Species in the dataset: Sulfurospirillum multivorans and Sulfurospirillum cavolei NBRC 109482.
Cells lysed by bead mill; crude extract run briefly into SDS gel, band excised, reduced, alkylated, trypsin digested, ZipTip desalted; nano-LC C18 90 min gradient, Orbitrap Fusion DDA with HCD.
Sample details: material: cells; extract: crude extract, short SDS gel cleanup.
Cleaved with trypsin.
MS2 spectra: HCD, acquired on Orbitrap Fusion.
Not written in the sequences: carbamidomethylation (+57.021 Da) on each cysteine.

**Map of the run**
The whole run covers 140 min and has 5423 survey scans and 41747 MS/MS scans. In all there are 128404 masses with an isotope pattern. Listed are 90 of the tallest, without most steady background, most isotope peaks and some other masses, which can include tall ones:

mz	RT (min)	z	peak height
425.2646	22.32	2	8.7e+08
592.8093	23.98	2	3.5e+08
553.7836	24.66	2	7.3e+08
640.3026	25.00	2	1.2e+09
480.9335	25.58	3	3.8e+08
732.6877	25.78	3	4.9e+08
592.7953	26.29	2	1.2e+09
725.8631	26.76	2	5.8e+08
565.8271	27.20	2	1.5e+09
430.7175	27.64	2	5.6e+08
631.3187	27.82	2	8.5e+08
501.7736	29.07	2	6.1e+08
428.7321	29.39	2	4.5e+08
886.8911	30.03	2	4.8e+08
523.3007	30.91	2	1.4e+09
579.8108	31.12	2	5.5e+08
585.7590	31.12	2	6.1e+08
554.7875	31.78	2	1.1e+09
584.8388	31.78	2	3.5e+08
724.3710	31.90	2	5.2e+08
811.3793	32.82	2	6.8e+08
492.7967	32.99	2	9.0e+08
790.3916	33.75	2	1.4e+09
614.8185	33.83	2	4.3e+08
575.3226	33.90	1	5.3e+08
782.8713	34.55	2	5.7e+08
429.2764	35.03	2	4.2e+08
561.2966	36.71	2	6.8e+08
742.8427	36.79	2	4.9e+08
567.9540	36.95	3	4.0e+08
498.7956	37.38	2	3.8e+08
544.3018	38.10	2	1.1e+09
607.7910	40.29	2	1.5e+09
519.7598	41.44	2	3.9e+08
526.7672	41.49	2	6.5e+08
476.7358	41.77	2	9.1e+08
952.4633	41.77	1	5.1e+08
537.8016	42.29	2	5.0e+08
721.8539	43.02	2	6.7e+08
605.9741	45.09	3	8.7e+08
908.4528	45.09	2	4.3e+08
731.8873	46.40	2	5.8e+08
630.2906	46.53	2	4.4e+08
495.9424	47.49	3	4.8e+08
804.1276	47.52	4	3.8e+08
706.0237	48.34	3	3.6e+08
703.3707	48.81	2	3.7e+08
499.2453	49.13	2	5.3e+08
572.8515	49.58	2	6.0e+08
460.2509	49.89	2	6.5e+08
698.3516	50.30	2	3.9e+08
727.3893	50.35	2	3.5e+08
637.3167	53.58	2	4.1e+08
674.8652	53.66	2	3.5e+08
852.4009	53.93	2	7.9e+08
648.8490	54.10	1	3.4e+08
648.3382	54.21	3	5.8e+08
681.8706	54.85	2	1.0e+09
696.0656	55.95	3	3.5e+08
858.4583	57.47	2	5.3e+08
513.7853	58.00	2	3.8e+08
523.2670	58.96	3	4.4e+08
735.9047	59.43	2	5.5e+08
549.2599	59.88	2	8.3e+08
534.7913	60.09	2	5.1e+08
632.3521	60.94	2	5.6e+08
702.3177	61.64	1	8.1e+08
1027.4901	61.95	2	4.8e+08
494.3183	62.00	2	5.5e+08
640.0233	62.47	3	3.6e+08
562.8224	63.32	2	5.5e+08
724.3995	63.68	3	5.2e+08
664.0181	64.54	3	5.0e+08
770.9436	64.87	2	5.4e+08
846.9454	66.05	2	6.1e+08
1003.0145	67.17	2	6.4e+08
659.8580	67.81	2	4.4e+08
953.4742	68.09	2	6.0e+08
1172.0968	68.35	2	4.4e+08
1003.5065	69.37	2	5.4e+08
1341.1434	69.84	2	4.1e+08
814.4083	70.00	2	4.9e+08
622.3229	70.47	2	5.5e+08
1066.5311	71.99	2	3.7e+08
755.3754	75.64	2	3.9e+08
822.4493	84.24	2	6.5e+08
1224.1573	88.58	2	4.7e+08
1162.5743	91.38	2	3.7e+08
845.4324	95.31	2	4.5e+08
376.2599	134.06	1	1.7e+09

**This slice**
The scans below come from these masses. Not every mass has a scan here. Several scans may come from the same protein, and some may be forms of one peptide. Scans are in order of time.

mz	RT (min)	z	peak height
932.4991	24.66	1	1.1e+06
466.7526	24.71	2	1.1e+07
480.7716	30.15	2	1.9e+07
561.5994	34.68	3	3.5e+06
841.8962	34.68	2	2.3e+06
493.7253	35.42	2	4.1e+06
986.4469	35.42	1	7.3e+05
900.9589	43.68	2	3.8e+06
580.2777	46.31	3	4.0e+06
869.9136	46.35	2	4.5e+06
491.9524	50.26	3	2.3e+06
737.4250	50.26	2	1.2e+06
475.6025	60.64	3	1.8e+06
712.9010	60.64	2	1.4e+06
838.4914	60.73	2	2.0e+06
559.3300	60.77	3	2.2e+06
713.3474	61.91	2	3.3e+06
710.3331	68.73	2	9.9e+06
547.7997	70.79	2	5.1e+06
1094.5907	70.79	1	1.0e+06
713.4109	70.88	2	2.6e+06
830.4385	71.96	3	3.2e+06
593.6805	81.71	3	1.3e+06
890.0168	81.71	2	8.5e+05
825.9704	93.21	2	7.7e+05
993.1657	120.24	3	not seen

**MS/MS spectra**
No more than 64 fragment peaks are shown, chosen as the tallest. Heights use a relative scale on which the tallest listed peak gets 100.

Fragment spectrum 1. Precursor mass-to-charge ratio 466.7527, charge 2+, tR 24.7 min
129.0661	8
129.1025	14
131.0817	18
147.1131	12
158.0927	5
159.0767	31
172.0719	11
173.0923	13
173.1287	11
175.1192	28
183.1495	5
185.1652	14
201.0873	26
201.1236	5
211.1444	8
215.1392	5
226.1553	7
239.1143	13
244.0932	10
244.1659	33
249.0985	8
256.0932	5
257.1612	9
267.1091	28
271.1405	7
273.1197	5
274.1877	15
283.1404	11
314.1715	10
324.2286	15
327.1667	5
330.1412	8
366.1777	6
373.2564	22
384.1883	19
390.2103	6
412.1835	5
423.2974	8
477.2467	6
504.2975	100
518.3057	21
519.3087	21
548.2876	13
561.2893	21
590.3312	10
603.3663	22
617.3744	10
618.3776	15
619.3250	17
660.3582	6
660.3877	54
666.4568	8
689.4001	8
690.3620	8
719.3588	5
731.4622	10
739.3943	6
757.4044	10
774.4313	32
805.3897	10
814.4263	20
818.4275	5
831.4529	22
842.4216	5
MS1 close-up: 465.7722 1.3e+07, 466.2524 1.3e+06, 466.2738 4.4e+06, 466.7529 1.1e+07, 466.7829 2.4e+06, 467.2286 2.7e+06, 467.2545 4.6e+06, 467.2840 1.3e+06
Candidate peptides: {"TGNGVMVVR": 0.99}
Protein: SYLF family lipoprotein (SMUL_1126, A0AA86AMA1)
Interpreted peaks: [(175.1192, "y_1"), (274.1877, "y_2"), (373.2564, "y_3"), (504.2975, "y_4"), (603.3663, "y_5"), (660.3877, "y_6"), (774.4313, "y_7"), (831.4529, "y_8"), (159.0767, "b_2"), (273.1197, "b_3"), (330.1412, "b_4"), (158.0927, "y_1-NH3"), (257.1612, "y_2-NH3"), (757.4044, "y_7-NH3"), (814.4263, "y_8-NH3"), (256.0932, "b_3-NH3"), (412.1835, "b_5-NH3"), (131.0817, "a_2"), (172.0719, "int. GN"), (271.1405, "int. NGV")]

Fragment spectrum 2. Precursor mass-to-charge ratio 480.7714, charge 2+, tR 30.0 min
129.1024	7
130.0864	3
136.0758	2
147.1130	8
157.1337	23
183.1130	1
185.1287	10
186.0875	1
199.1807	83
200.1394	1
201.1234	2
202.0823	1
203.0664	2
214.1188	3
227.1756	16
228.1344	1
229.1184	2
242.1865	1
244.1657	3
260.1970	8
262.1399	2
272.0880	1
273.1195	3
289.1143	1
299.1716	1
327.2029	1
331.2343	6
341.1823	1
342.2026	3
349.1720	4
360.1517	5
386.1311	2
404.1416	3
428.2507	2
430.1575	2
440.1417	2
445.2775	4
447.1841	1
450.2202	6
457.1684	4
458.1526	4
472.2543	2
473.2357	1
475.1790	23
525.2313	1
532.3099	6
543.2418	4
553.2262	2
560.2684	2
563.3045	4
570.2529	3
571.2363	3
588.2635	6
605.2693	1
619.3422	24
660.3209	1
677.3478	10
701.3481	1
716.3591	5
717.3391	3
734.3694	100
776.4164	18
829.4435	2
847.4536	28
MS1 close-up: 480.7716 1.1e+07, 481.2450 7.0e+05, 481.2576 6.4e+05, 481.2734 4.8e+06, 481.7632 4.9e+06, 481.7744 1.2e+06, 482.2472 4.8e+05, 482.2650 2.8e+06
Candidate peptides: {"LLDSSNALK": 0.99}
Protein: SYLF family lipoprotein (SMUL_1126, A0AA86AMA1)
Interpreted peaks: [(147.1130, "y_1"), (260.1970, "y_2"), (331.2343, "y_3"), (445.2775, "y_4"), (532.3099, "y_5"), (619.3422, "y_6"), (734.3694, "y_7"), (847.4536, "y_8"), (227.1756, "b_2"), (342.2026, "b_3"), (701.3481, "b_7"), (129.1024, "y_1-H2O"), (130.0864, "y_1-NH3"), (242.1865, "y_2-H2O"), (428.2507, "y_4-NH3"), (716.3591, "y_7-H2O"), (717.3391, "y_7-NH3"), (829.4435, "y_8-H2O"), (199.1807, "a_2"), (472.2543, "prec-NH3^2"), (157.1337, "int. AL-CO"), (185.1287, "int. AL"), (186.0875, "int. NA"), (201.1234, "int. LD-CO"), (202.0823, "int. SN"), (203.0664, "int. DS"), (229.1184, "int. LD"), (273.1195, "int. SNA"), (289.1143, "int. SSN"), (299.1716, "int. NAL"), (360.1517, "int. SSNA"), (404.1416, "int. DSSN")]

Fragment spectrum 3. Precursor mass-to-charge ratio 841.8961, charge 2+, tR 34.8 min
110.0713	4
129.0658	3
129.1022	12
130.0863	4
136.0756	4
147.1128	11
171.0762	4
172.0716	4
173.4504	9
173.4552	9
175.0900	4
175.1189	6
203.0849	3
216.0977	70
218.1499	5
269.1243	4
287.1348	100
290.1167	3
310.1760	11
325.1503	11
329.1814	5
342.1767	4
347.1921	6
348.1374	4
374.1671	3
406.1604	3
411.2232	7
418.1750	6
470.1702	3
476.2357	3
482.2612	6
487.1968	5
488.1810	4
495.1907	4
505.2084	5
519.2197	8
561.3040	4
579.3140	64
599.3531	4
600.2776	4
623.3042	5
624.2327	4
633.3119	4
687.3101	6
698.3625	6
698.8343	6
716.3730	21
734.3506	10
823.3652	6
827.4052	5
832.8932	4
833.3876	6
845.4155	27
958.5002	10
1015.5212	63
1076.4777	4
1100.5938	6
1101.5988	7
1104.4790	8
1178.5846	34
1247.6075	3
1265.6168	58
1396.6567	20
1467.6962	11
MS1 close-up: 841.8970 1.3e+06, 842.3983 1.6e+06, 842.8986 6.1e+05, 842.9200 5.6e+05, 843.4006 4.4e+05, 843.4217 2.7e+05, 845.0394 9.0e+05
Candidate peptides: {"TNAMSYGIEHPATYK": 0.99}
Protein: UDP-N-acetylmuramoyl-L-alanyl-D-glutamate--2,6-diaminopimelate ligase (murE, A0AA86E0F9)
Interpreted peaks: [(147.1128, "y_1"), (310.1760, "y_2"), (411.2232, "y_3"), (482.2612, "y_4"), (579.3140, "y_5"), (716.3730, "y_6"), (845.4155, "y_7"), (958.5002, "y_8"), (1015.5212, "y_9"), (1178.5846, "y_10"), (1265.6168, "y_11"), (633.3119, "y_11^2"), (1396.6567, "y_12"), (698.8343, "y_12^2"), (1467.6962, "y_13"), (734.3506, "y_13^2"), (216.0977, "b_2"), (287.1348, "b_3"), (418.1750, "b_4"), (505.2084, "b_5"), (1104.4790, "b_10"), (687.3101, "b_13^2"), (129.1022, "y_1-H2O"), (130.0863, "y_1-NH3"), (561.3040, "y_5-H2O"), (698.3625, "y_6-H2O"), (827.4052, "y_7-H2O"), (1247.6075, "y_11-H2O"), (269.1243, "b_3-H2O"), (487.1968, "b_5-H2O"), (488.1810, "b_5-NH3"), (1076.4777, "a_10"), (832.8932, "prec-H2O^2"), (833.3876, "prec-NH3^2"), (175.0900, "int. AM-CO"), (203.0849, "int. AM"), (290.1167, "int. AMS"), (110.0713, "imm H"), (136.0756, "imm Y")]

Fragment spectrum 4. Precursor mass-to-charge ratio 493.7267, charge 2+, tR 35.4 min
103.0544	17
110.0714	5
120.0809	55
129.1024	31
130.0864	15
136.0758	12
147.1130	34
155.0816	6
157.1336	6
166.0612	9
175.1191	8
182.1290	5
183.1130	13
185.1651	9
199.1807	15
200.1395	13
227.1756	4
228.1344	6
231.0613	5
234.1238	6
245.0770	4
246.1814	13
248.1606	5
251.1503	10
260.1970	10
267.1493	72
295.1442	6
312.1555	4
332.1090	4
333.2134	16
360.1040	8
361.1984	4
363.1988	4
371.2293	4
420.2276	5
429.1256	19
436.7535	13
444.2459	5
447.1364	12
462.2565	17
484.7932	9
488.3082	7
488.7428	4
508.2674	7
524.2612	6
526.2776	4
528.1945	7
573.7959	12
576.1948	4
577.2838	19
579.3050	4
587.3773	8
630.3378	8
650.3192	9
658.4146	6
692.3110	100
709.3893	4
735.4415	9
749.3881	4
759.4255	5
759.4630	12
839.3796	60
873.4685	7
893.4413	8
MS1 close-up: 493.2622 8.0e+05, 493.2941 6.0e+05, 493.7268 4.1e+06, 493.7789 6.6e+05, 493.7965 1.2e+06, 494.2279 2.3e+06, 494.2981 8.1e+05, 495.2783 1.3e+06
Candidate peptides: {"FFDDESVK": 0.99}
Protein: UDP-N-acetylmuramoyl-L-alanyl-D-glutamate--2,6-diaminopimelate ligase (murE, A0AA86E0F9)
Interpreted peaks: [(147.1130, "y_1"), (246.1814, "y_2"), (333.2134, "y_3"), (462.2565, "y_4"), (577.2838, "y_5"), (692.3110, "y_6"), (839.3796, "y_7"), (295.1442, "b_2"), (129.1024, "y_1-H2O"), (130.0864, "y_1-NH3"), (444.2459, "y_4-H2O"), (267.1493, "a_2"), (231.0613, "int. DD"), (245.0770, "int. DE"), (332.1090, "int. DES"), (360.1040, "int. DDE"), (447.1364, "int. DDES"), (120.0809, "imm F")]
Likely also present: QVTAVVELK (2+, m/z 493.80): b_2 228.1344, y_2 260.1970, y_4 488.3082, y_5 587.3773, y_6 658.4146, y_7 759.4630

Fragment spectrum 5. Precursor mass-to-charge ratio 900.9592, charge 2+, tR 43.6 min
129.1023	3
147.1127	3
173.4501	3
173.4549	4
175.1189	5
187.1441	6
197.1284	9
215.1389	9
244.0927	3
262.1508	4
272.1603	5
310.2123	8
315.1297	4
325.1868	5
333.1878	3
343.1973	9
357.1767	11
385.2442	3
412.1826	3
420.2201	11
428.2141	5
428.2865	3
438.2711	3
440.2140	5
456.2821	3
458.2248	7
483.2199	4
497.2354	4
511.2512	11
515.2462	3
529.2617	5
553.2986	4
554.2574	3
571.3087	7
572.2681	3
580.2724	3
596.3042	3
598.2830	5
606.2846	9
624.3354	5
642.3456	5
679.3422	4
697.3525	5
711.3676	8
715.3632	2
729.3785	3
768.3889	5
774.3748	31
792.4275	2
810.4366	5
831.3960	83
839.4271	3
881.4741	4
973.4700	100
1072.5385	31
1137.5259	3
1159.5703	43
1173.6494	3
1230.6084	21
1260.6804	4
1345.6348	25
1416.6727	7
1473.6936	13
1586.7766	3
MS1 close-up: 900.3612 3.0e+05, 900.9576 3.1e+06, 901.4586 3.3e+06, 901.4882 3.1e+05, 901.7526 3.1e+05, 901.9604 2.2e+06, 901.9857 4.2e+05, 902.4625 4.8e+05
Candidate peptides: {"ITLGADASVAAGPAGESASR": 0.99}
Protein: SYLF family lipoprotein (SMUL_1126, A0AA86AMA1)
Interpreted peaks: [(175.1189, "y_1"), (262.1508, "y_2"), (333.1878, "y_3"), (420.2201, "y_4"), (606.2846, "y_6"), (774.3748, "y_8"), (831.3960, "y_9"), (973.4700, "y_11"), (1072.5385, "y_12"), (1159.5703, "y_13"), (1230.6084, "y_14"), (1345.6348, "y_15"), (1416.6727, "y_16"), (1473.6936, "y_17"), (1586.7766, "y_18"), (215.1389, "b_2"), (385.2442, "b_4"), (456.2821, "b_5"), (571.3087, "b_6"), (642.3456, "b_7"), (729.3785, "b_8"), (197.1284, "b_2-H2O"), (310.2123, "b_3-H2O"), (438.2711, "b_5-H2O"), (553.2986, "b_6-H2O"), (624.3354, "b_7-H2O"), (711.3676, "b_8-H2O"), (810.4366, "b_9-H2O"), (881.4741, "b_10-H2O"), (187.1441, "a_2"), (428.2865, "a_5"), (244.0927, "int. GAD"), (272.1603, "int. TLG"), (315.1297, "int. GADA"), (343.1973, "int. TLGA"), (357.1767, "int. LGAD")]

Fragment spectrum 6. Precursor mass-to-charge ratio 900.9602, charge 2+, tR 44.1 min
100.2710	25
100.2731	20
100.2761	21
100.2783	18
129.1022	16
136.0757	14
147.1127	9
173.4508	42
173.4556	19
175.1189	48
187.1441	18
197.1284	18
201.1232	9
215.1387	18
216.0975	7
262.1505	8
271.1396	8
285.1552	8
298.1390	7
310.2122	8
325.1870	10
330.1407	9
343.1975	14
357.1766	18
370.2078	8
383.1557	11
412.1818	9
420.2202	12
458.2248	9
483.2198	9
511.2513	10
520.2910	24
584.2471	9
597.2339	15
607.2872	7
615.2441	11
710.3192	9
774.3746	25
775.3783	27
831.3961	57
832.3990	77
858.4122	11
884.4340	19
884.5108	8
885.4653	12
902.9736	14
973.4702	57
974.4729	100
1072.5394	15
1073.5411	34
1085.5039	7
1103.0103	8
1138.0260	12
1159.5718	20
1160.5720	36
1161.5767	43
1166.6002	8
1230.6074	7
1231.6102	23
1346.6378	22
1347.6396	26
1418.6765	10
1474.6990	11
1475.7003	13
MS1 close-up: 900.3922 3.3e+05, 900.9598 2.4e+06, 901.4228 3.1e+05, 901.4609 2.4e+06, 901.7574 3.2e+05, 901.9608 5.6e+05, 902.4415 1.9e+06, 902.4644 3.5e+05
The same precursor as scan 5 and at about the same time. Recurring here: scan 5's y_2, y_4, y_8, y_9, y_11, y_12, y_13 and y_14.
Candidate peptides: {"ITLGADASVAAGPAGESASR": 0.99}
Protein: SYLF family lipoprotein (SMUL_1126, A0AA86AMA1)
Interpreted peaks: [(175.1189, "y_1"), (262.1505, "y_2"), (420.2202, "y_4"), (774.3746, "y_8"), (831.3961, "y_9"), (973.4702, "y_11"), (1072.5394, "y_12"), (1159.5718, "y_13"), (1230.6074, "y_14"), (215.1387, "b_2"), (197.1284, "b_2-H2O"), (310.2122, "b_3-H2O"), (187.1441, "a_2"), (343.1975, "int. TLGA"), (357.1766, "int. LGAD")]

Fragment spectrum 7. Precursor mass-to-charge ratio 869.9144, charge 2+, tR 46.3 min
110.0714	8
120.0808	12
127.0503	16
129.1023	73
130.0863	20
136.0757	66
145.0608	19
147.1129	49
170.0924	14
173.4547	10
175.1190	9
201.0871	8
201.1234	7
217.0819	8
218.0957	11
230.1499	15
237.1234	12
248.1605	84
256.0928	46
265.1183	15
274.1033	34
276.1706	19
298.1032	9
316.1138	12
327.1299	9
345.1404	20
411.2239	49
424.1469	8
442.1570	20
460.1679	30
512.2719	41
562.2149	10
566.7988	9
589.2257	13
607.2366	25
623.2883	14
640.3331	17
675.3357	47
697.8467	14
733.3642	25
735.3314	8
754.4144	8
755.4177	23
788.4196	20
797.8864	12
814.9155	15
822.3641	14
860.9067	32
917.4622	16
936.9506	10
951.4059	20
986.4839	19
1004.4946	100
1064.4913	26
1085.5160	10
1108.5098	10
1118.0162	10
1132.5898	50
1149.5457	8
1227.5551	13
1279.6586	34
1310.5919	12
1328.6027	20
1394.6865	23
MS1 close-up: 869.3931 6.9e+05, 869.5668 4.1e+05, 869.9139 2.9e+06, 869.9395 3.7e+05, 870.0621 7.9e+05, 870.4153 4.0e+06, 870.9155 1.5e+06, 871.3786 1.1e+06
Candidate peptides: {"GSEADFKSEIYTYTK": 0.99}
Protein: SYLF family lipoprotein (SMUL_1126, A0AA86AMA1)
Interpreted peaks: [(147.1129, "y_1"), (248.1605, "y_2"), (411.2239, "y_3"), (512.2719, "y_4"), (675.3357, "y_5"), (788.4196, "y_6"), (917.4622, "y_7"), (1004.4946, "y_8"), (1132.5898, "y_9"), (566.7988, "y_9^2"), (1279.6586, "y_10"), (640.3331, "y_10^2"), (1394.6865, "y_11"), (697.8467, "y_11^2"), (733.3642, "y_12^2"), (797.8864, "y_13^2"), (145.0608, "b_2"), (274.1033, "b_3"), (345.1404, "b_4"), (460.1679, "b_5"), (607.2366, "b_6"), (735.3314, "b_7"), (822.3641, "b_8"), (951.4059, "b_9"), (1064.4913, "b_10"), (1227.5551, "b_11"), (1328.6027, "b_12"), (129.1023, "y_1-H2O"), (130.0863, "y_1-NH3"), (230.1499, "y_2-H2O"), (986.4839, "y_8-H2O"), (127.0503, "b_2-H2O"), (256.0928, "b_3-H2O"), (327.1299, "b_4-H2O"), (442.1570, "b_5-H2O"), (589.2257, "b_6-H2O"), (1310.5919, "b_12-H2O"), (860.9067, "prec-H2O^2"), (201.0871, "int. EA"), (217.0819, "int. SE"), (237.1234, "int. YT-CO"), (265.1183, "int. YT"), (276.1706, "int. FK"), (298.1032, "int. EAD-H2O"), (316.1138, "int. EAD"), (120.0808, "imm F"), (136.0757, "imm Y")]

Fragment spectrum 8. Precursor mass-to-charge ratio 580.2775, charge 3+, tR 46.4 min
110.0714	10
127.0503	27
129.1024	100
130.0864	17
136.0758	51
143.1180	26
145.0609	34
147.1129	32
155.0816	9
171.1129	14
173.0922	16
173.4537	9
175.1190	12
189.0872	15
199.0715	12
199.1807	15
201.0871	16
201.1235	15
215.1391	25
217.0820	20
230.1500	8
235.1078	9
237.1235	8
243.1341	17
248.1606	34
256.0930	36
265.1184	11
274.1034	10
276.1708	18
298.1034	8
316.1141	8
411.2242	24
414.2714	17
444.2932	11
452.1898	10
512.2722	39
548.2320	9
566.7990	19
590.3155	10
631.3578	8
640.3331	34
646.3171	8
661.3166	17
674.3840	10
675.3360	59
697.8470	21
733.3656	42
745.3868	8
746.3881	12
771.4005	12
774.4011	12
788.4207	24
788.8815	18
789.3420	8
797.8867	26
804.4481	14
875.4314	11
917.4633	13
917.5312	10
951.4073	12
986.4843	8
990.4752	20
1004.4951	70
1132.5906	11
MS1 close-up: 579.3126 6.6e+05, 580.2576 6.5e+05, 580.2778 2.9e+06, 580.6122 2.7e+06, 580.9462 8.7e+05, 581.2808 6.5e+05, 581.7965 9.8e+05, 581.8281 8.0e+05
The same neutral mass as scan 7, in a different charge state and at about the same time. The peaks in common include that scan's y_7, y_8, y_9, y_9^2, y_10^2, y_11^2, y_12^2 and y_13^2.
Candidate peptides: {"GSEADFKSEIYTYTK": 0.99}
Protein: SYLF family lipoprotein (SMUL_1126, A0AA86AMA1)
Interpreted peaks: [(147.1129, "y_1"), (248.1606, "y_2"), (411.2242, "y_3"), (512.2722, "y_4"), (675.3360, "y_5"), (788.4207, "y_6"), (917.4633, "y_7"), (1004.4951, "y_8"), (1132.5906, "y_9"), (566.7990, "y_9^2"), (640.3331, "y_10^2"), (697.8470, "y_11^2"), (733.3656, "y_12^2"), (797.8867, "y_13^2"), (145.0609, "b_2"), (274.1034, "b_3"), (951.4073, "b_9"), (129.1024, "y_1-H2O"), (130.0864, "y_1-NH3"), (230.1500, "y_2-H2O"), (771.4005, "y_6-NH3"), (986.4843, "y_8-H2O"), (788.8815, "y_13-H2O^2"), (127.0503, "b_2-H2O"), (256.0930, "b_3-H2O"), (173.0922, "int. EA-CO"), (189.0872, "int. SE-CO"), (199.0715, "int. SE-H2O"), (201.0871, "int. EA"), (215.1391, "int. EI-CO"), (217.0820, "int. SE"), (237.1235, "int. YT-CO"), (243.1341, "int. EI"), (265.1184, "int. YT"), (276.1708, "int. FK"), (298.1034, "int. EAD-H2O"), (316.1141, "int. EAD"), (136.0758, "imm Y")]
Likely also present: GISEIIDEER (2+, m/z 580.79): b_2 171.1129, y_1 175.1190, y_4 548.2320, y_5 661.3166, y_6 774.4011, y_8 990.4752

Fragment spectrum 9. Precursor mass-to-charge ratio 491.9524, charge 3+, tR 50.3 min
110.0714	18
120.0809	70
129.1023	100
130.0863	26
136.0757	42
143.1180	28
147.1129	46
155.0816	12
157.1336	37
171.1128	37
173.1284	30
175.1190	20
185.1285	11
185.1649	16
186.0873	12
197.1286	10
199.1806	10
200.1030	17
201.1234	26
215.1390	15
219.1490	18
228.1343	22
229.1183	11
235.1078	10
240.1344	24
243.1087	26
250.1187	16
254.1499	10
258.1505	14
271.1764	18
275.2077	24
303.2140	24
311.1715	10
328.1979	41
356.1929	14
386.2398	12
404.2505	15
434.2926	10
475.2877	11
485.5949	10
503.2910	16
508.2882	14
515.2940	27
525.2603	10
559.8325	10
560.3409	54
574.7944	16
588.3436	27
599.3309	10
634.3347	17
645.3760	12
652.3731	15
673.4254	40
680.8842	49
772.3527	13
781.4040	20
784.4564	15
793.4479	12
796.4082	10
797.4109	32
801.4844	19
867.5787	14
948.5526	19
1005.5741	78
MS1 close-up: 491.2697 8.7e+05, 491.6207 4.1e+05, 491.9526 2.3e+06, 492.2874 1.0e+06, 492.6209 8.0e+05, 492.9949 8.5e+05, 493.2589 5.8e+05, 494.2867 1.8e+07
Candidate peptides: {"LGGAGLGFQLGVEKK": 0.99}
Protein: SYLF family lipoprotein (SMUL_1126, A0AA86AMA1)
Interpreted peaks: [(147.1129, "y_1"), (275.2077, "y_2"), (404.2505, "y_3"), (560.3409, "y_5"), (673.4254, "y_6"), (801.4844, "y_7"), (948.5526, "y_8"), (1005.5741, "y_9"), (503.2910, "y_9^2"), (559.8325, "y_10^2"), (588.3436, "y_11^2"), (652.3731, "y_13^2"), (680.8842, "y_14^2"), (171.1128, "b_2"), (228.1343, "b_3"), (356.1929, "b_5"), (129.1023, "y_1-H2O"), (130.0863, "y_1-NH3"), (386.2398, "y_3-H2O"), (784.4564, "y_7-NH3"), (508.2882, "b_7-H2O"), (143.1180, "a_2"), (328.1979, "a_5"), (186.0873, "int. GGA"), (201.1234, "int. VE-CO"), (229.1183, "int. VE"), (243.1087, "int. GGAG"), (120.0809, "imm F")]

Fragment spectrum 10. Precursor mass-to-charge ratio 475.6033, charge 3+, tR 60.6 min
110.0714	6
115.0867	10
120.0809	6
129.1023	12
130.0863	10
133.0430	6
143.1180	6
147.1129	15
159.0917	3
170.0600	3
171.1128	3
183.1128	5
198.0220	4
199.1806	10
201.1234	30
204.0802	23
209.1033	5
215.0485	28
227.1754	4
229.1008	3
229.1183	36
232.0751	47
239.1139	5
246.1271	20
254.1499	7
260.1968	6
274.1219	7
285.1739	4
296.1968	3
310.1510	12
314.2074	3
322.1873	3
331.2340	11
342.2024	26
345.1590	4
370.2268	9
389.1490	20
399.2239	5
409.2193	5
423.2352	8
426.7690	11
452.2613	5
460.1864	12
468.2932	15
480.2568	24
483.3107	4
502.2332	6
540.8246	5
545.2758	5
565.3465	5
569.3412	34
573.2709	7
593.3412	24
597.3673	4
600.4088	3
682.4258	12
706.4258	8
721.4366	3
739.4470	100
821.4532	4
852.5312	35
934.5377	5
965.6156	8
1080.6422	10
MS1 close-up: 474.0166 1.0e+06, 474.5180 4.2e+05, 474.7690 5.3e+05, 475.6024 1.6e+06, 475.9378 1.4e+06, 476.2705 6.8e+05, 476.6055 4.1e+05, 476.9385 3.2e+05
Candidate peptides: {"ACLDLLGITHAIK": 0.99}
Protein: UDP-N-acetylmuramoyl-L-alanyl-D-glutamate--2,6-diaminopimelate ligase (murE, A0AA86E0F9)
Interpreted peaks: [(147.1129, "y_1"), (260.1968, "y_2"), (331.2340, "y_3"), (468.2932, "y_4"), (569.3412, "y_5"), (285.1739, "y_5^2"), (682.4258, "y_6"), (739.4470, "y_7"), (370.2268, "y_7^2"), (852.5312, "y_8"), (426.7690, "y_8^2"), (965.6156, "y_9"), (483.3107, "y_9^2"), (1080.6422, "y_10"), (540.8246, "y_10^2"), (597.3673, "y_11^2"), (232.0751, "b_2"), (345.1590, "b_3"), (460.1864, "b_4"), (573.2709, "b_5"), (129.1023, "y_1-H2O"), (130.0863, "y_1-NH3"), (314.2074, "y_3-NH3"), (721.4366, "y_7-H2O"), (204.0802, "a_2"), (545.2758, "a_5"), (143.1180, "int. LG-CO"), (171.1128, "int. LG"), (199.1806, "int. LL-CO"), (201.1234, "int. LD-CO"), (209.1033, "int. HA"), (227.1754, "int. LL"), (229.1183, "int. LD"), (239.1139, "int. TH"), (246.1271, "int. CL-CO"), (274.1219, "int. CL"), (310.1510, "int. THA"), (322.1873, "int. HAI"), (342.2024, "int. LDL"), (389.1490, "int. CLD"), (399.2239, "int. DLLG"), (409.2193, "int. GITH"), (423.2352, "int. ITHA"), (502.2332, "int. CLDL"), (110.0714, "imm H"), (133.0430, "imm C(cam)")]

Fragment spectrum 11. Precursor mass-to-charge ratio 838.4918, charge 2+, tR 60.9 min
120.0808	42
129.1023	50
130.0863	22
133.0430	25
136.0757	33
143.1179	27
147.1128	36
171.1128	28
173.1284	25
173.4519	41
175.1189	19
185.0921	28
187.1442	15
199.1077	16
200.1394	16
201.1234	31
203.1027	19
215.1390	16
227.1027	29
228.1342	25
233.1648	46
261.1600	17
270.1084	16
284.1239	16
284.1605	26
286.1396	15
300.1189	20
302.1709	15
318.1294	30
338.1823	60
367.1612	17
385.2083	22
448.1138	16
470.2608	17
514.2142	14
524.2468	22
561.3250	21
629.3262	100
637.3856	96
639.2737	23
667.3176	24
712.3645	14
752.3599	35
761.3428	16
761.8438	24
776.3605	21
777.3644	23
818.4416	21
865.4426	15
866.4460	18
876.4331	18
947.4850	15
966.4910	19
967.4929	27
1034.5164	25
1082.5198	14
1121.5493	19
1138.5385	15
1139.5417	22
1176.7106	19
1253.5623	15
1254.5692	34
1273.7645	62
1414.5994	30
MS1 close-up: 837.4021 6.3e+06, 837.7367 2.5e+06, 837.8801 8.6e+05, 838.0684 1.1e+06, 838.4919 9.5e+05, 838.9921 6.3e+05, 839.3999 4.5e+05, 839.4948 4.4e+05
Candidate peptides: {"SLTTPPILQTIHNLK": 0.90}
Protein: UDP-N-acetylmuramoyl-L-alanyl-D-glutamate--2,6-diaminopimelate ligase (murE, A0AA86E0F9)
Interpreted peaks: [(147.1128, "y_1"), (1176.7106, "y_10"), (1273.7645, "y_11"), (637.3856, "y_11^2"), (201.1234, "b_2"), (302.1709, "b_3"), (129.1023, "y_1-H2O"), (130.0863, "y_1-NH3"), (284.1605, "b_3-H2O"), (385.2083, "b_4-H2O"), (173.1284, "a_2")]
Likely also present: LFCDGDTIIDADYR (2+, m/z 837.38): y_1 175.1189, b_2 261.1600, y_2 338.1823, y_4 524.2468, y_5 639.2737, y_6 752.3599, y_7 865.4426, y_8 966.4910, y_10 1138.5385, y_11 1253.5623

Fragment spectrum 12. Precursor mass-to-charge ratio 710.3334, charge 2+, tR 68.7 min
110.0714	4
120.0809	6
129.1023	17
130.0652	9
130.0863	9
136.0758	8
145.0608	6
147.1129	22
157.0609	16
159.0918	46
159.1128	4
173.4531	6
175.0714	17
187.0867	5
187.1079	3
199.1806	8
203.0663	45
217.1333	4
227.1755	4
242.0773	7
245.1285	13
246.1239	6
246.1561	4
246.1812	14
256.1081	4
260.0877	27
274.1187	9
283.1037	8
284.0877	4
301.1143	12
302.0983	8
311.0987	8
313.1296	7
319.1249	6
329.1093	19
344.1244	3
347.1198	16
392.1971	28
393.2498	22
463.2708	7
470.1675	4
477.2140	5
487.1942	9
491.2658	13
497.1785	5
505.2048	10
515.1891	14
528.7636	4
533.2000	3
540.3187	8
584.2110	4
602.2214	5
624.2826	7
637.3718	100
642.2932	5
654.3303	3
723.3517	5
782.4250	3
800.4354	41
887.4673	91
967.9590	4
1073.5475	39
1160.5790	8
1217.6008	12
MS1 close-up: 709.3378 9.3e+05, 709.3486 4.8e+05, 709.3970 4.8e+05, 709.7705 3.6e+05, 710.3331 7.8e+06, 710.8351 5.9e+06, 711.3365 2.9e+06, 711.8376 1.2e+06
Candidate peptides: {"SDGSWSYPFFVK": 0.99}
Protein: SYLF family lipoprotein (SMUL_1126, A0AA86AMA1)
Interpreted peaks: [(147.1129, "y_1"), (246.1812, "y_2"), (393.2498, "y_3"), (540.3187, "y_4"), (637.3718, "y_5"), (800.4354, "y_6"), (887.4673, "y_7"), (1073.5475, "y_8"), (1160.5790, "y_9"), (1217.6008, "y_10"), (203.0663, "b_2"), (260.0877, "b_3"), (347.1198, "b_4"), (533.2000, "b_5"), (129.1023, "y_1-H2O"), (130.0863, "y_1-NH3"), (528.7636, "y_8-NH3^2"), (242.0773, "b_3-H2O"), (329.1093, "b_4-H2O"), (515.1891, "b_5-H2O"), (602.2214, "b_6-H2O"), (175.0714, "a_2"), (319.1249, "a_4"), (505.2048, "a_5"), (145.0608, "int. GS"), (217.1333, "int. PF-CO"), (245.1285, "int. PF"), (246.1239, "int. SW-CO"), (256.1081, "int. SW-H2O"), (274.1187, "int. SW"), (392.1971, "int. PFF"), (491.2658, "int. PFFV"), (120.0809, "imm F"), (136.0758, "imm Y"), (159.0918, "imm W")]

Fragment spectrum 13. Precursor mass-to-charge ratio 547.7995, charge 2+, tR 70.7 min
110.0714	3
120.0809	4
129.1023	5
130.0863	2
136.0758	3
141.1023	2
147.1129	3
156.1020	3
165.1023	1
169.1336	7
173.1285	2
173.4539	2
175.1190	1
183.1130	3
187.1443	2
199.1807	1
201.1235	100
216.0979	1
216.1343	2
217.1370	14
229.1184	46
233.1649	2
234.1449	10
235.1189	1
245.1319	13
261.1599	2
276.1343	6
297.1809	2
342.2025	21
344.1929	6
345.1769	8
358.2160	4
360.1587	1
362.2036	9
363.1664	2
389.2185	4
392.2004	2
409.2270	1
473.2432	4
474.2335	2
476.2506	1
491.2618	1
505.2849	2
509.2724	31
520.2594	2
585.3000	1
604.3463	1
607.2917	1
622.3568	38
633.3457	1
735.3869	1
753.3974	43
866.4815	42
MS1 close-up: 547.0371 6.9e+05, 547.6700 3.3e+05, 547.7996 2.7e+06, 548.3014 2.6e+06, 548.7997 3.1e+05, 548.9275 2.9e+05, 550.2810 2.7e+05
Candidate peptides: {"DILMIFQSK": 0.99}
Protein: SYLF family lipoprotein (SMUL_1126, A0AA86AMA1)
Interpreted peaks: [(147.1129, "y_1"), (234.1449, "y_2"), (362.2036, "y_3"), (509.2724, "y_4"), (622.3568, "y_5"), (753.3974, "y_6"), (866.4815, "y_7"), (229.1184, "b_2"), (342.2025, "b_3"), (473.2432, "b_4"), (129.1023, "y_1-H2O"), (130.0863, "y_1-NH3"), (216.1343, "y_2-H2O"), (344.1929, "y_3-H2O"), (345.1769, "y_3-NH3"), (491.2618, "y_4-H2O"), (604.3463, "y_5-H2O"), (735.3869, "y_6-H2O"), (201.1235, "a_2"), (216.0979, "int. QS"), (217.1370, "int. LM-CO"), (233.1649, "int. IF-CO"), (245.1319, "int. LM"), (261.1599, "int. IF"), (276.1343, "int. FQ"), (358.2160, "int. ILM"), (363.1664, "int. FQS"), (389.2185, "int. IFQ"), (392.2004, "int. MIF"), (476.2506, "int. IFQS"), (505.2849, "int. LMIF"), (520.2594, "int. MIFQ"), (120.0809, "imm F")]

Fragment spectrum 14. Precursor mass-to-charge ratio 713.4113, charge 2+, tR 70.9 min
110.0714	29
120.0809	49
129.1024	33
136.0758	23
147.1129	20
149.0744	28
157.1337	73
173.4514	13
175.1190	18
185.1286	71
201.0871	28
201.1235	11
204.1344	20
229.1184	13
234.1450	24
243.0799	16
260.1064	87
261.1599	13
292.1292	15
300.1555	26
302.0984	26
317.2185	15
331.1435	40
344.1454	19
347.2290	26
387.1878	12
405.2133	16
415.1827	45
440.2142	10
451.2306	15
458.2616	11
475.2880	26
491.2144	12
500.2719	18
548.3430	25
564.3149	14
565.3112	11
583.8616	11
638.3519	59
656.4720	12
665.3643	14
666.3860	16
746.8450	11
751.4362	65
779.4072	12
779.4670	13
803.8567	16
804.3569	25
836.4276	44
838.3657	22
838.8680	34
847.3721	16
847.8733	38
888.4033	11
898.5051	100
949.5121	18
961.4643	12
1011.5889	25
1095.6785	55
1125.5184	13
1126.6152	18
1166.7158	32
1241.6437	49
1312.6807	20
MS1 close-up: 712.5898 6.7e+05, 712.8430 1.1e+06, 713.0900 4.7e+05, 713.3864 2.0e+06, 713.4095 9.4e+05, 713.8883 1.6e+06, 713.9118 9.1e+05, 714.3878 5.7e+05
Candidate peptides: {"MQAPNEVLLILGK": 0.99}
Protein: UDP-N-acetylmuramoyl-L-alanyl-D-glutamate--2,6-diaminopimelate ligase (murE, A0AA86E0F9)
Interpreted peaks: [(147.1129, "y_1"), (204.1344, "y_2"), (317.2185, "y_3"), (656.4720, "y_6"), (1095.6785, "y_10"), (548.3430, "y_10^2"), (1166.7158, "y_11"), (583.8616, "y_11^2"), (260.1064, "b_2"), (331.1435, "b_3"), (129.1024, "y_1-H2O"), (243.0799, "b_2-NH3")]
Likely also present: LADDLFLYQLSK (2+, m/z 713.39): b_2 185.1286, y_2 234.1450, b_3 300.1555, y_3 347.2290, b_4 415.1827, y_4 475.2880, y_5 638.3519, y_6 751.4362, y_7 898.5051, y_8 1011.5889, y_9 1126.6152, y_10 1241.6437, y_11 1312.6807

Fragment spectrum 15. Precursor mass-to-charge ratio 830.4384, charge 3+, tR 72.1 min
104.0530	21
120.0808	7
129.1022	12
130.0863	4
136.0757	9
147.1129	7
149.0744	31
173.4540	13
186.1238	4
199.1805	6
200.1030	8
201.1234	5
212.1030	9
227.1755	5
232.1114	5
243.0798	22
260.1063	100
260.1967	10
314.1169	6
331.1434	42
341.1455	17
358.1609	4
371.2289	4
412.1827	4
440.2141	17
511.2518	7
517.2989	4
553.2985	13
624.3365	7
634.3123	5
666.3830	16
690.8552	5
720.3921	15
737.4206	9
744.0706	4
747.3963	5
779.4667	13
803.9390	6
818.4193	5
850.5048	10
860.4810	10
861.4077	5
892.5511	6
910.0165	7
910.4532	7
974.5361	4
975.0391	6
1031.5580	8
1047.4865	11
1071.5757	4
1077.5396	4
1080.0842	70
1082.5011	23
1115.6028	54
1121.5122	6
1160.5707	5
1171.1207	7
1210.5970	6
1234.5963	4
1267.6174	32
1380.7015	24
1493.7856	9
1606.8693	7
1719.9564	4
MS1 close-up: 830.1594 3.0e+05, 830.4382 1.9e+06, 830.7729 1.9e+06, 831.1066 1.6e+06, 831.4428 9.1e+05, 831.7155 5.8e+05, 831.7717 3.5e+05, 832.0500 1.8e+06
Compared with scan 14, this peptide measures about 1063.49 Da heavier. Recurring here: that scan's b_2, b_3 and y_1. Shifted by that mass, divided by the ion's charge: scan 14's y_2 to 1267.6174 (y_11 here), y_3 to 1380.7015 (y_12 here), y_6 to 1719.9564 (y_15 here), y_10^2 to 1080.0842 (y_19^2 here), y_11^2 to 1115.6028 (y_20^2 here).
Candidate peptides: {"MQAPNEVLLILGKGDETYQEIK": 0.99}
Protein: UDP-N-acetylmuramoyl-L-alanyl-D-glutamate--2,6-diaminopimelate ligase (murE, A0AA86E0F9)
Interpreted peaks: [(147.1129, "y_1"), (260.1967, "y_2"), (517.2989, "y_4"), (910.4532, "y_7"), (1082.5011, "y_9"), (1210.5970, "y_10"), (1267.6174, "y_11"), (634.3123, "y_11^2"), (1380.7015, "y_12"), (690.8552, "y_12^2"), (1493.7856, "y_13"), (747.3963, "y_13^2"), (1606.8693, "y_14"), (803.9390, "y_14^2"), (1719.9564, "y_15"), (860.4810, "y_15^2"), (910.0165, "y_16^2"), (974.5361, "y_17^2"), (1031.5580, "y_18^2"), (1080.0842, "y_19^2"), (720.3921, "y_19^3"), (1115.6028, "y_20^2"), (744.0706, "y_20^3"), (260.1063, "b_2"), (331.1434, "b_3"), (129.1022, "y_1-H2O"), (130.0863, "y_1-NH3"), (371.2289, "y_3-H2O"), (1071.5757, "y_19-NH3^2"), (1171.1207, "y_21-NH3^2"), (243.0798, "b_2-NH3"), (314.1169, "b_3-NH3"), (232.1114, "a_2"), (186.1238, "int. GK"), (199.1805, "int. LL-CO"), (200.1030, "int. QA"), (212.1030, "int. PN"), (227.1755, "int. LL"), (341.1455, "int. PNE"), (412.1827, "int. APNE"), (440.2141, "int. PNEV"), (553.2985, "int. PNEVL"), (666.3830, "int. PNEVLL"), (104.0530, "imm M"), (136.0757, "imm Y"), (975.0391, "y_17^2 isotope")]

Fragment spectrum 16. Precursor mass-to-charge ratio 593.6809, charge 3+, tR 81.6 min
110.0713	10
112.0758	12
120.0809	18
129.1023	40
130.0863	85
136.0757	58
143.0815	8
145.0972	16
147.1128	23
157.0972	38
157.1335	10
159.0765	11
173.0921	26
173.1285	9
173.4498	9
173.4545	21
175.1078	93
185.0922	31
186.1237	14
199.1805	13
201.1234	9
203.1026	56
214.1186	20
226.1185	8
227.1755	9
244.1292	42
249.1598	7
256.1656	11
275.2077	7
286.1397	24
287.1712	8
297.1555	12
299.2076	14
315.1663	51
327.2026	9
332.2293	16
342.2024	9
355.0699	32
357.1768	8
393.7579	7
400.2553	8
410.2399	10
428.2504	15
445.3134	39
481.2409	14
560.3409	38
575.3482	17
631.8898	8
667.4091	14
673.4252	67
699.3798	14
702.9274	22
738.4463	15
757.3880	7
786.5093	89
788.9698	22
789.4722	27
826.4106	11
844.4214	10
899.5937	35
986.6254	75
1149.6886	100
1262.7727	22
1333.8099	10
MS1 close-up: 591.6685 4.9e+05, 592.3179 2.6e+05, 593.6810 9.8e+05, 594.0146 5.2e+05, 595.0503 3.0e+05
Candidate peptides: {"TTTAAAIYSILLDLGKK": 0.99}
Protein: UDP-N-acetylmuramoyl-L-alanyl-D-glutamate--2,6-diaminopimelate ligase (murE, A0AA86E0F9)
Interpreted peaks: [(147.1128, "y_1"), (275.2077, "y_2"), (332.2293, "y_3"), (445.3134, "y_4"), (560.3409, "y_5"), (673.4252, "y_6"), (786.5093, "y_7"), (393.7579, "y_7^2"), (899.5937, "y_8"), (986.6254, "y_9"), (1149.6886, "y_10"), (575.3482, "y_10^2"), (1262.7727, "y_11"), (631.8898, "y_11^2"), (1333.8099, "y_12"), (667.4091, "y_12^2"), (702.9274, "y_13^2"), (738.4463, "y_14^2"), (788.9698, "y_15^2"), (203.1026, "b_2"), (129.1023, "y_1-H2O"), (130.0863, "y_1-NH3"), (185.0922, "b_2-H2O"), (286.1397, "b_3-H2O"), (357.1768, "b_4-H2O"), (175.1078, "a_2"), (143.0815, "int. AA"), (145.0972, "int. TA-CO"), (173.0921, "int. TA"), (173.1285, "int. SI-CO"), (186.1237, "int. GK"), (199.1805, "int. IL-CO"), (201.1234, "int. SI"), (214.1186, "int. AAA"), (226.1185, "int. TAA-H2O"), (227.1755, "int. IL"), (244.1292, "int. TAA"), (256.1656, "int. AAI"), (299.2076, "int. LGK"), (315.1663, "int. TAAA"), (327.2026, "int. AAAI"), (342.2024, "int. LLD"), (136.0757, "imm Y"), (789.4722, "y_15^2 isotope")]

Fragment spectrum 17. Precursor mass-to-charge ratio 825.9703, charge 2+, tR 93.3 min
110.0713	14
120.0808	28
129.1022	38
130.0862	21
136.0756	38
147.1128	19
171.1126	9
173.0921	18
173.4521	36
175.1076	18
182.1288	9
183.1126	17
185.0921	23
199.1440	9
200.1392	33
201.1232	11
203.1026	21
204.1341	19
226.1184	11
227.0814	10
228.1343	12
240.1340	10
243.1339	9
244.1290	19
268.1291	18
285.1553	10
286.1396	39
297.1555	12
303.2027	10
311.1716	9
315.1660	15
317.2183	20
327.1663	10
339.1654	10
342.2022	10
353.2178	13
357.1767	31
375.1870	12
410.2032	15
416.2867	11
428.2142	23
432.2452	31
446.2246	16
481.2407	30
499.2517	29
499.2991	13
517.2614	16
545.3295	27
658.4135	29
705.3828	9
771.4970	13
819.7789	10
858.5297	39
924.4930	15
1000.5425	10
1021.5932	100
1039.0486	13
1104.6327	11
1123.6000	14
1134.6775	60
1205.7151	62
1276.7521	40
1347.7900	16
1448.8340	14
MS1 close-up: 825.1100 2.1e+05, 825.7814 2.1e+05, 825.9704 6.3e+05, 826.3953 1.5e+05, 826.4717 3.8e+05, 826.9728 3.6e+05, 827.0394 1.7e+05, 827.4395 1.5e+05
Relative to scan 16, the neutral mass is about 128.09 Da lighter. Shared peaks include that scan's b_2 and y_1. Moved by the same mass: scan 16's y_3 to 204.1341 (y_2 here), y_4 to 317.2183 (y_3 here), y_5 to 432.2452 (y_4 here), y_6 to 545.3295 (y_5 here), y_7 to 658.4135 (y_6 here).
Candidate peptides: {"TTTAAAIYSILLDLGK": 0.99}
Protein: UDP-N-acetylmuramoyl-L-alanyl-D-glutamate--2,6-diaminopimelate ligase (murE, A0AA86E0F9)
Interpreted peaks: [(147.1128, "y_1"), (204.1341, "y_2"), (317.2183, "y_3"), (432.2452, "y_4"), (545.3295, "y_5"), (658.4135, "y_6"), (771.4970, "y_7"), (858.5297, "y_8"), (1021.5932, "y_9"), (1134.6775, "y_10"), (1205.7151, "y_11"), (1276.7521, "y_12"), (1347.7900, "y_13"), (1448.8340, "y_14"), (203.1026, "b_2"), (375.1870, "b_4"), (446.2246, "b_5"), (517.2614, "b_6"), (129.1022, "y_1-H2O"), (130.0862, "y_1-NH3"), (185.0921, "b_2-H2O"), (286.1396, "b_3-H2O"), (357.1767, "b_4-H2O"), (428.2142, "b_5-H2O"), (499.2517, "b_6-H2O"), (175.1076, "a_2"), (171.1126, "int. LG"), (173.0921, "int. TA"), (183.1126, "int. SI-H2O"), (201.1232, "int. SI"), (226.1184, "int. TAA-H2O"), (244.1290, "int. TAA"), (315.1660, "int. TAAA"), (342.2022, "int. LLD"), (136.0756, "imm Y")]

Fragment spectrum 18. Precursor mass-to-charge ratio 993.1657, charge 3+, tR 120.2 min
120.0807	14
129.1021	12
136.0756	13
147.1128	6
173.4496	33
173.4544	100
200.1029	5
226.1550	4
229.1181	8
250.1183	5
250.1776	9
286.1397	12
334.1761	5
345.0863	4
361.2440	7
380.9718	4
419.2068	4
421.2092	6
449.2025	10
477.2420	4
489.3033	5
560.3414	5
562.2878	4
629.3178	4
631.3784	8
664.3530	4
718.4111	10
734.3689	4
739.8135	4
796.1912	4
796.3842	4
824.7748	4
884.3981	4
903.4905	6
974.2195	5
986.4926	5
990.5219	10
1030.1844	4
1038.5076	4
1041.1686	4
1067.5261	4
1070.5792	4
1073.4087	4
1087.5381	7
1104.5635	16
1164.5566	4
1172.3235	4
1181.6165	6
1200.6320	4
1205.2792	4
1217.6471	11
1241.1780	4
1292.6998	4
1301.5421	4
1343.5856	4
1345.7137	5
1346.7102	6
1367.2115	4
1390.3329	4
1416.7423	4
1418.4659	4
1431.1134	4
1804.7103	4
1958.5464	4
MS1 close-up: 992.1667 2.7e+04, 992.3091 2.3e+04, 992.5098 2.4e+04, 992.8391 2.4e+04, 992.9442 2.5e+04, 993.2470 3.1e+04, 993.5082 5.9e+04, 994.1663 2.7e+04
Candidate peptides: not identified

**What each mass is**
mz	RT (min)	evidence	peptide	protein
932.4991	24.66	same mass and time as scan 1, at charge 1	TGNGVMVVR	SYLF family lipoprotein (A0AA86AMA1)
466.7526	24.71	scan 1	TGNGVMVVR	SYLF family lipoprotein (A0AA86AMA1)
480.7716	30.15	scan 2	LLDSSNALK	SYLF family lipoprotein (A0AA86AMA1)
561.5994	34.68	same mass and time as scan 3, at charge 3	TNAMSYGIEHPATYK	murE
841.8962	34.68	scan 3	TNAMSYGIEHPATYK	murE
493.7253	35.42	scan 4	FFDDESVK	murE
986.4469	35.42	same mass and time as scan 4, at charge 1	FFDDESVK	murE
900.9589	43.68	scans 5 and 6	ITLGADASVAAGPAGESASR	SYLF family lipoprotein (A0AA86AMA1)
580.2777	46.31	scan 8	GSEADFKSEIYTYTK	SYLF family lipoprotein (A0AA86AMA1)
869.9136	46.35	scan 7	GSEADFKSEIYTYTK	SYLF family lipoprotein (A0AA86AMA1)
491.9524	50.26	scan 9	LGGAGLGFQLGVEKK	SYLF family lipoprotein (A0AA86AMA1)
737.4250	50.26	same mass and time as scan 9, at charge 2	LGGAGLGFQLGVEKK	SYLF family lipoprotein (A0AA86AMA1)
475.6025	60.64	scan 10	ACLDLLGITHAIK	murE
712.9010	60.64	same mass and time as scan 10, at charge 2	ACLDLLGITHAIK	murE
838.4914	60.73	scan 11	SLTTPPILQTIHNLK	murE
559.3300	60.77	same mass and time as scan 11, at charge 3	SLTTPPILQTIHNLK	murE
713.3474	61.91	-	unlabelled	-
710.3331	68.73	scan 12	SDGSWSYPFFVK	SYLF family lipoprotein (A0AA86AMA1)
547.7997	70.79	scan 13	DILMIFQSK	SYLF family lipoprotein (A0AA86AMA1)
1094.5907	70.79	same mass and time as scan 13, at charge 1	DILMIFQSK	SYLF family lipoprotein (A0AA86AMA1)
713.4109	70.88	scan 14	MQAPNEVLLILGK	murE
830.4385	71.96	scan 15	MQAPNEVLLILGKGDETYQEIK	murE
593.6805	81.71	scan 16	TTTAAAIYSILLDLGKK	murE
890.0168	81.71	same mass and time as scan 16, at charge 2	TTTAAAIYSILLDLGKK	murE
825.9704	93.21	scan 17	TTTAAAIYSILLDLGK	murE
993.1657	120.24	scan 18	unlabelled	-

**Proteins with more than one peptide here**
- Scans 1, 2, 5, 6, 7, 8, 9, 12 and 13: 7 peptides of SYLF family lipoprotein (SMUL_1126, A0AA86AMA1). These scans cover residues 26-34, 72-80, 82-117 and 128-162 of its 221 residues.
- Scans 3, 4, 10, 11, 14, 15, 16 and 17: 8 peptides of UDP-N-acetylmuramoyl-L-alanyl-D-glutamate--2,6-diaminopimelate ligase (murE, A0AA86E0F9). These scans cover residues 53-65, 76-92, 112-126, 184-191, 205-219 and 393-414 of its 437 residues.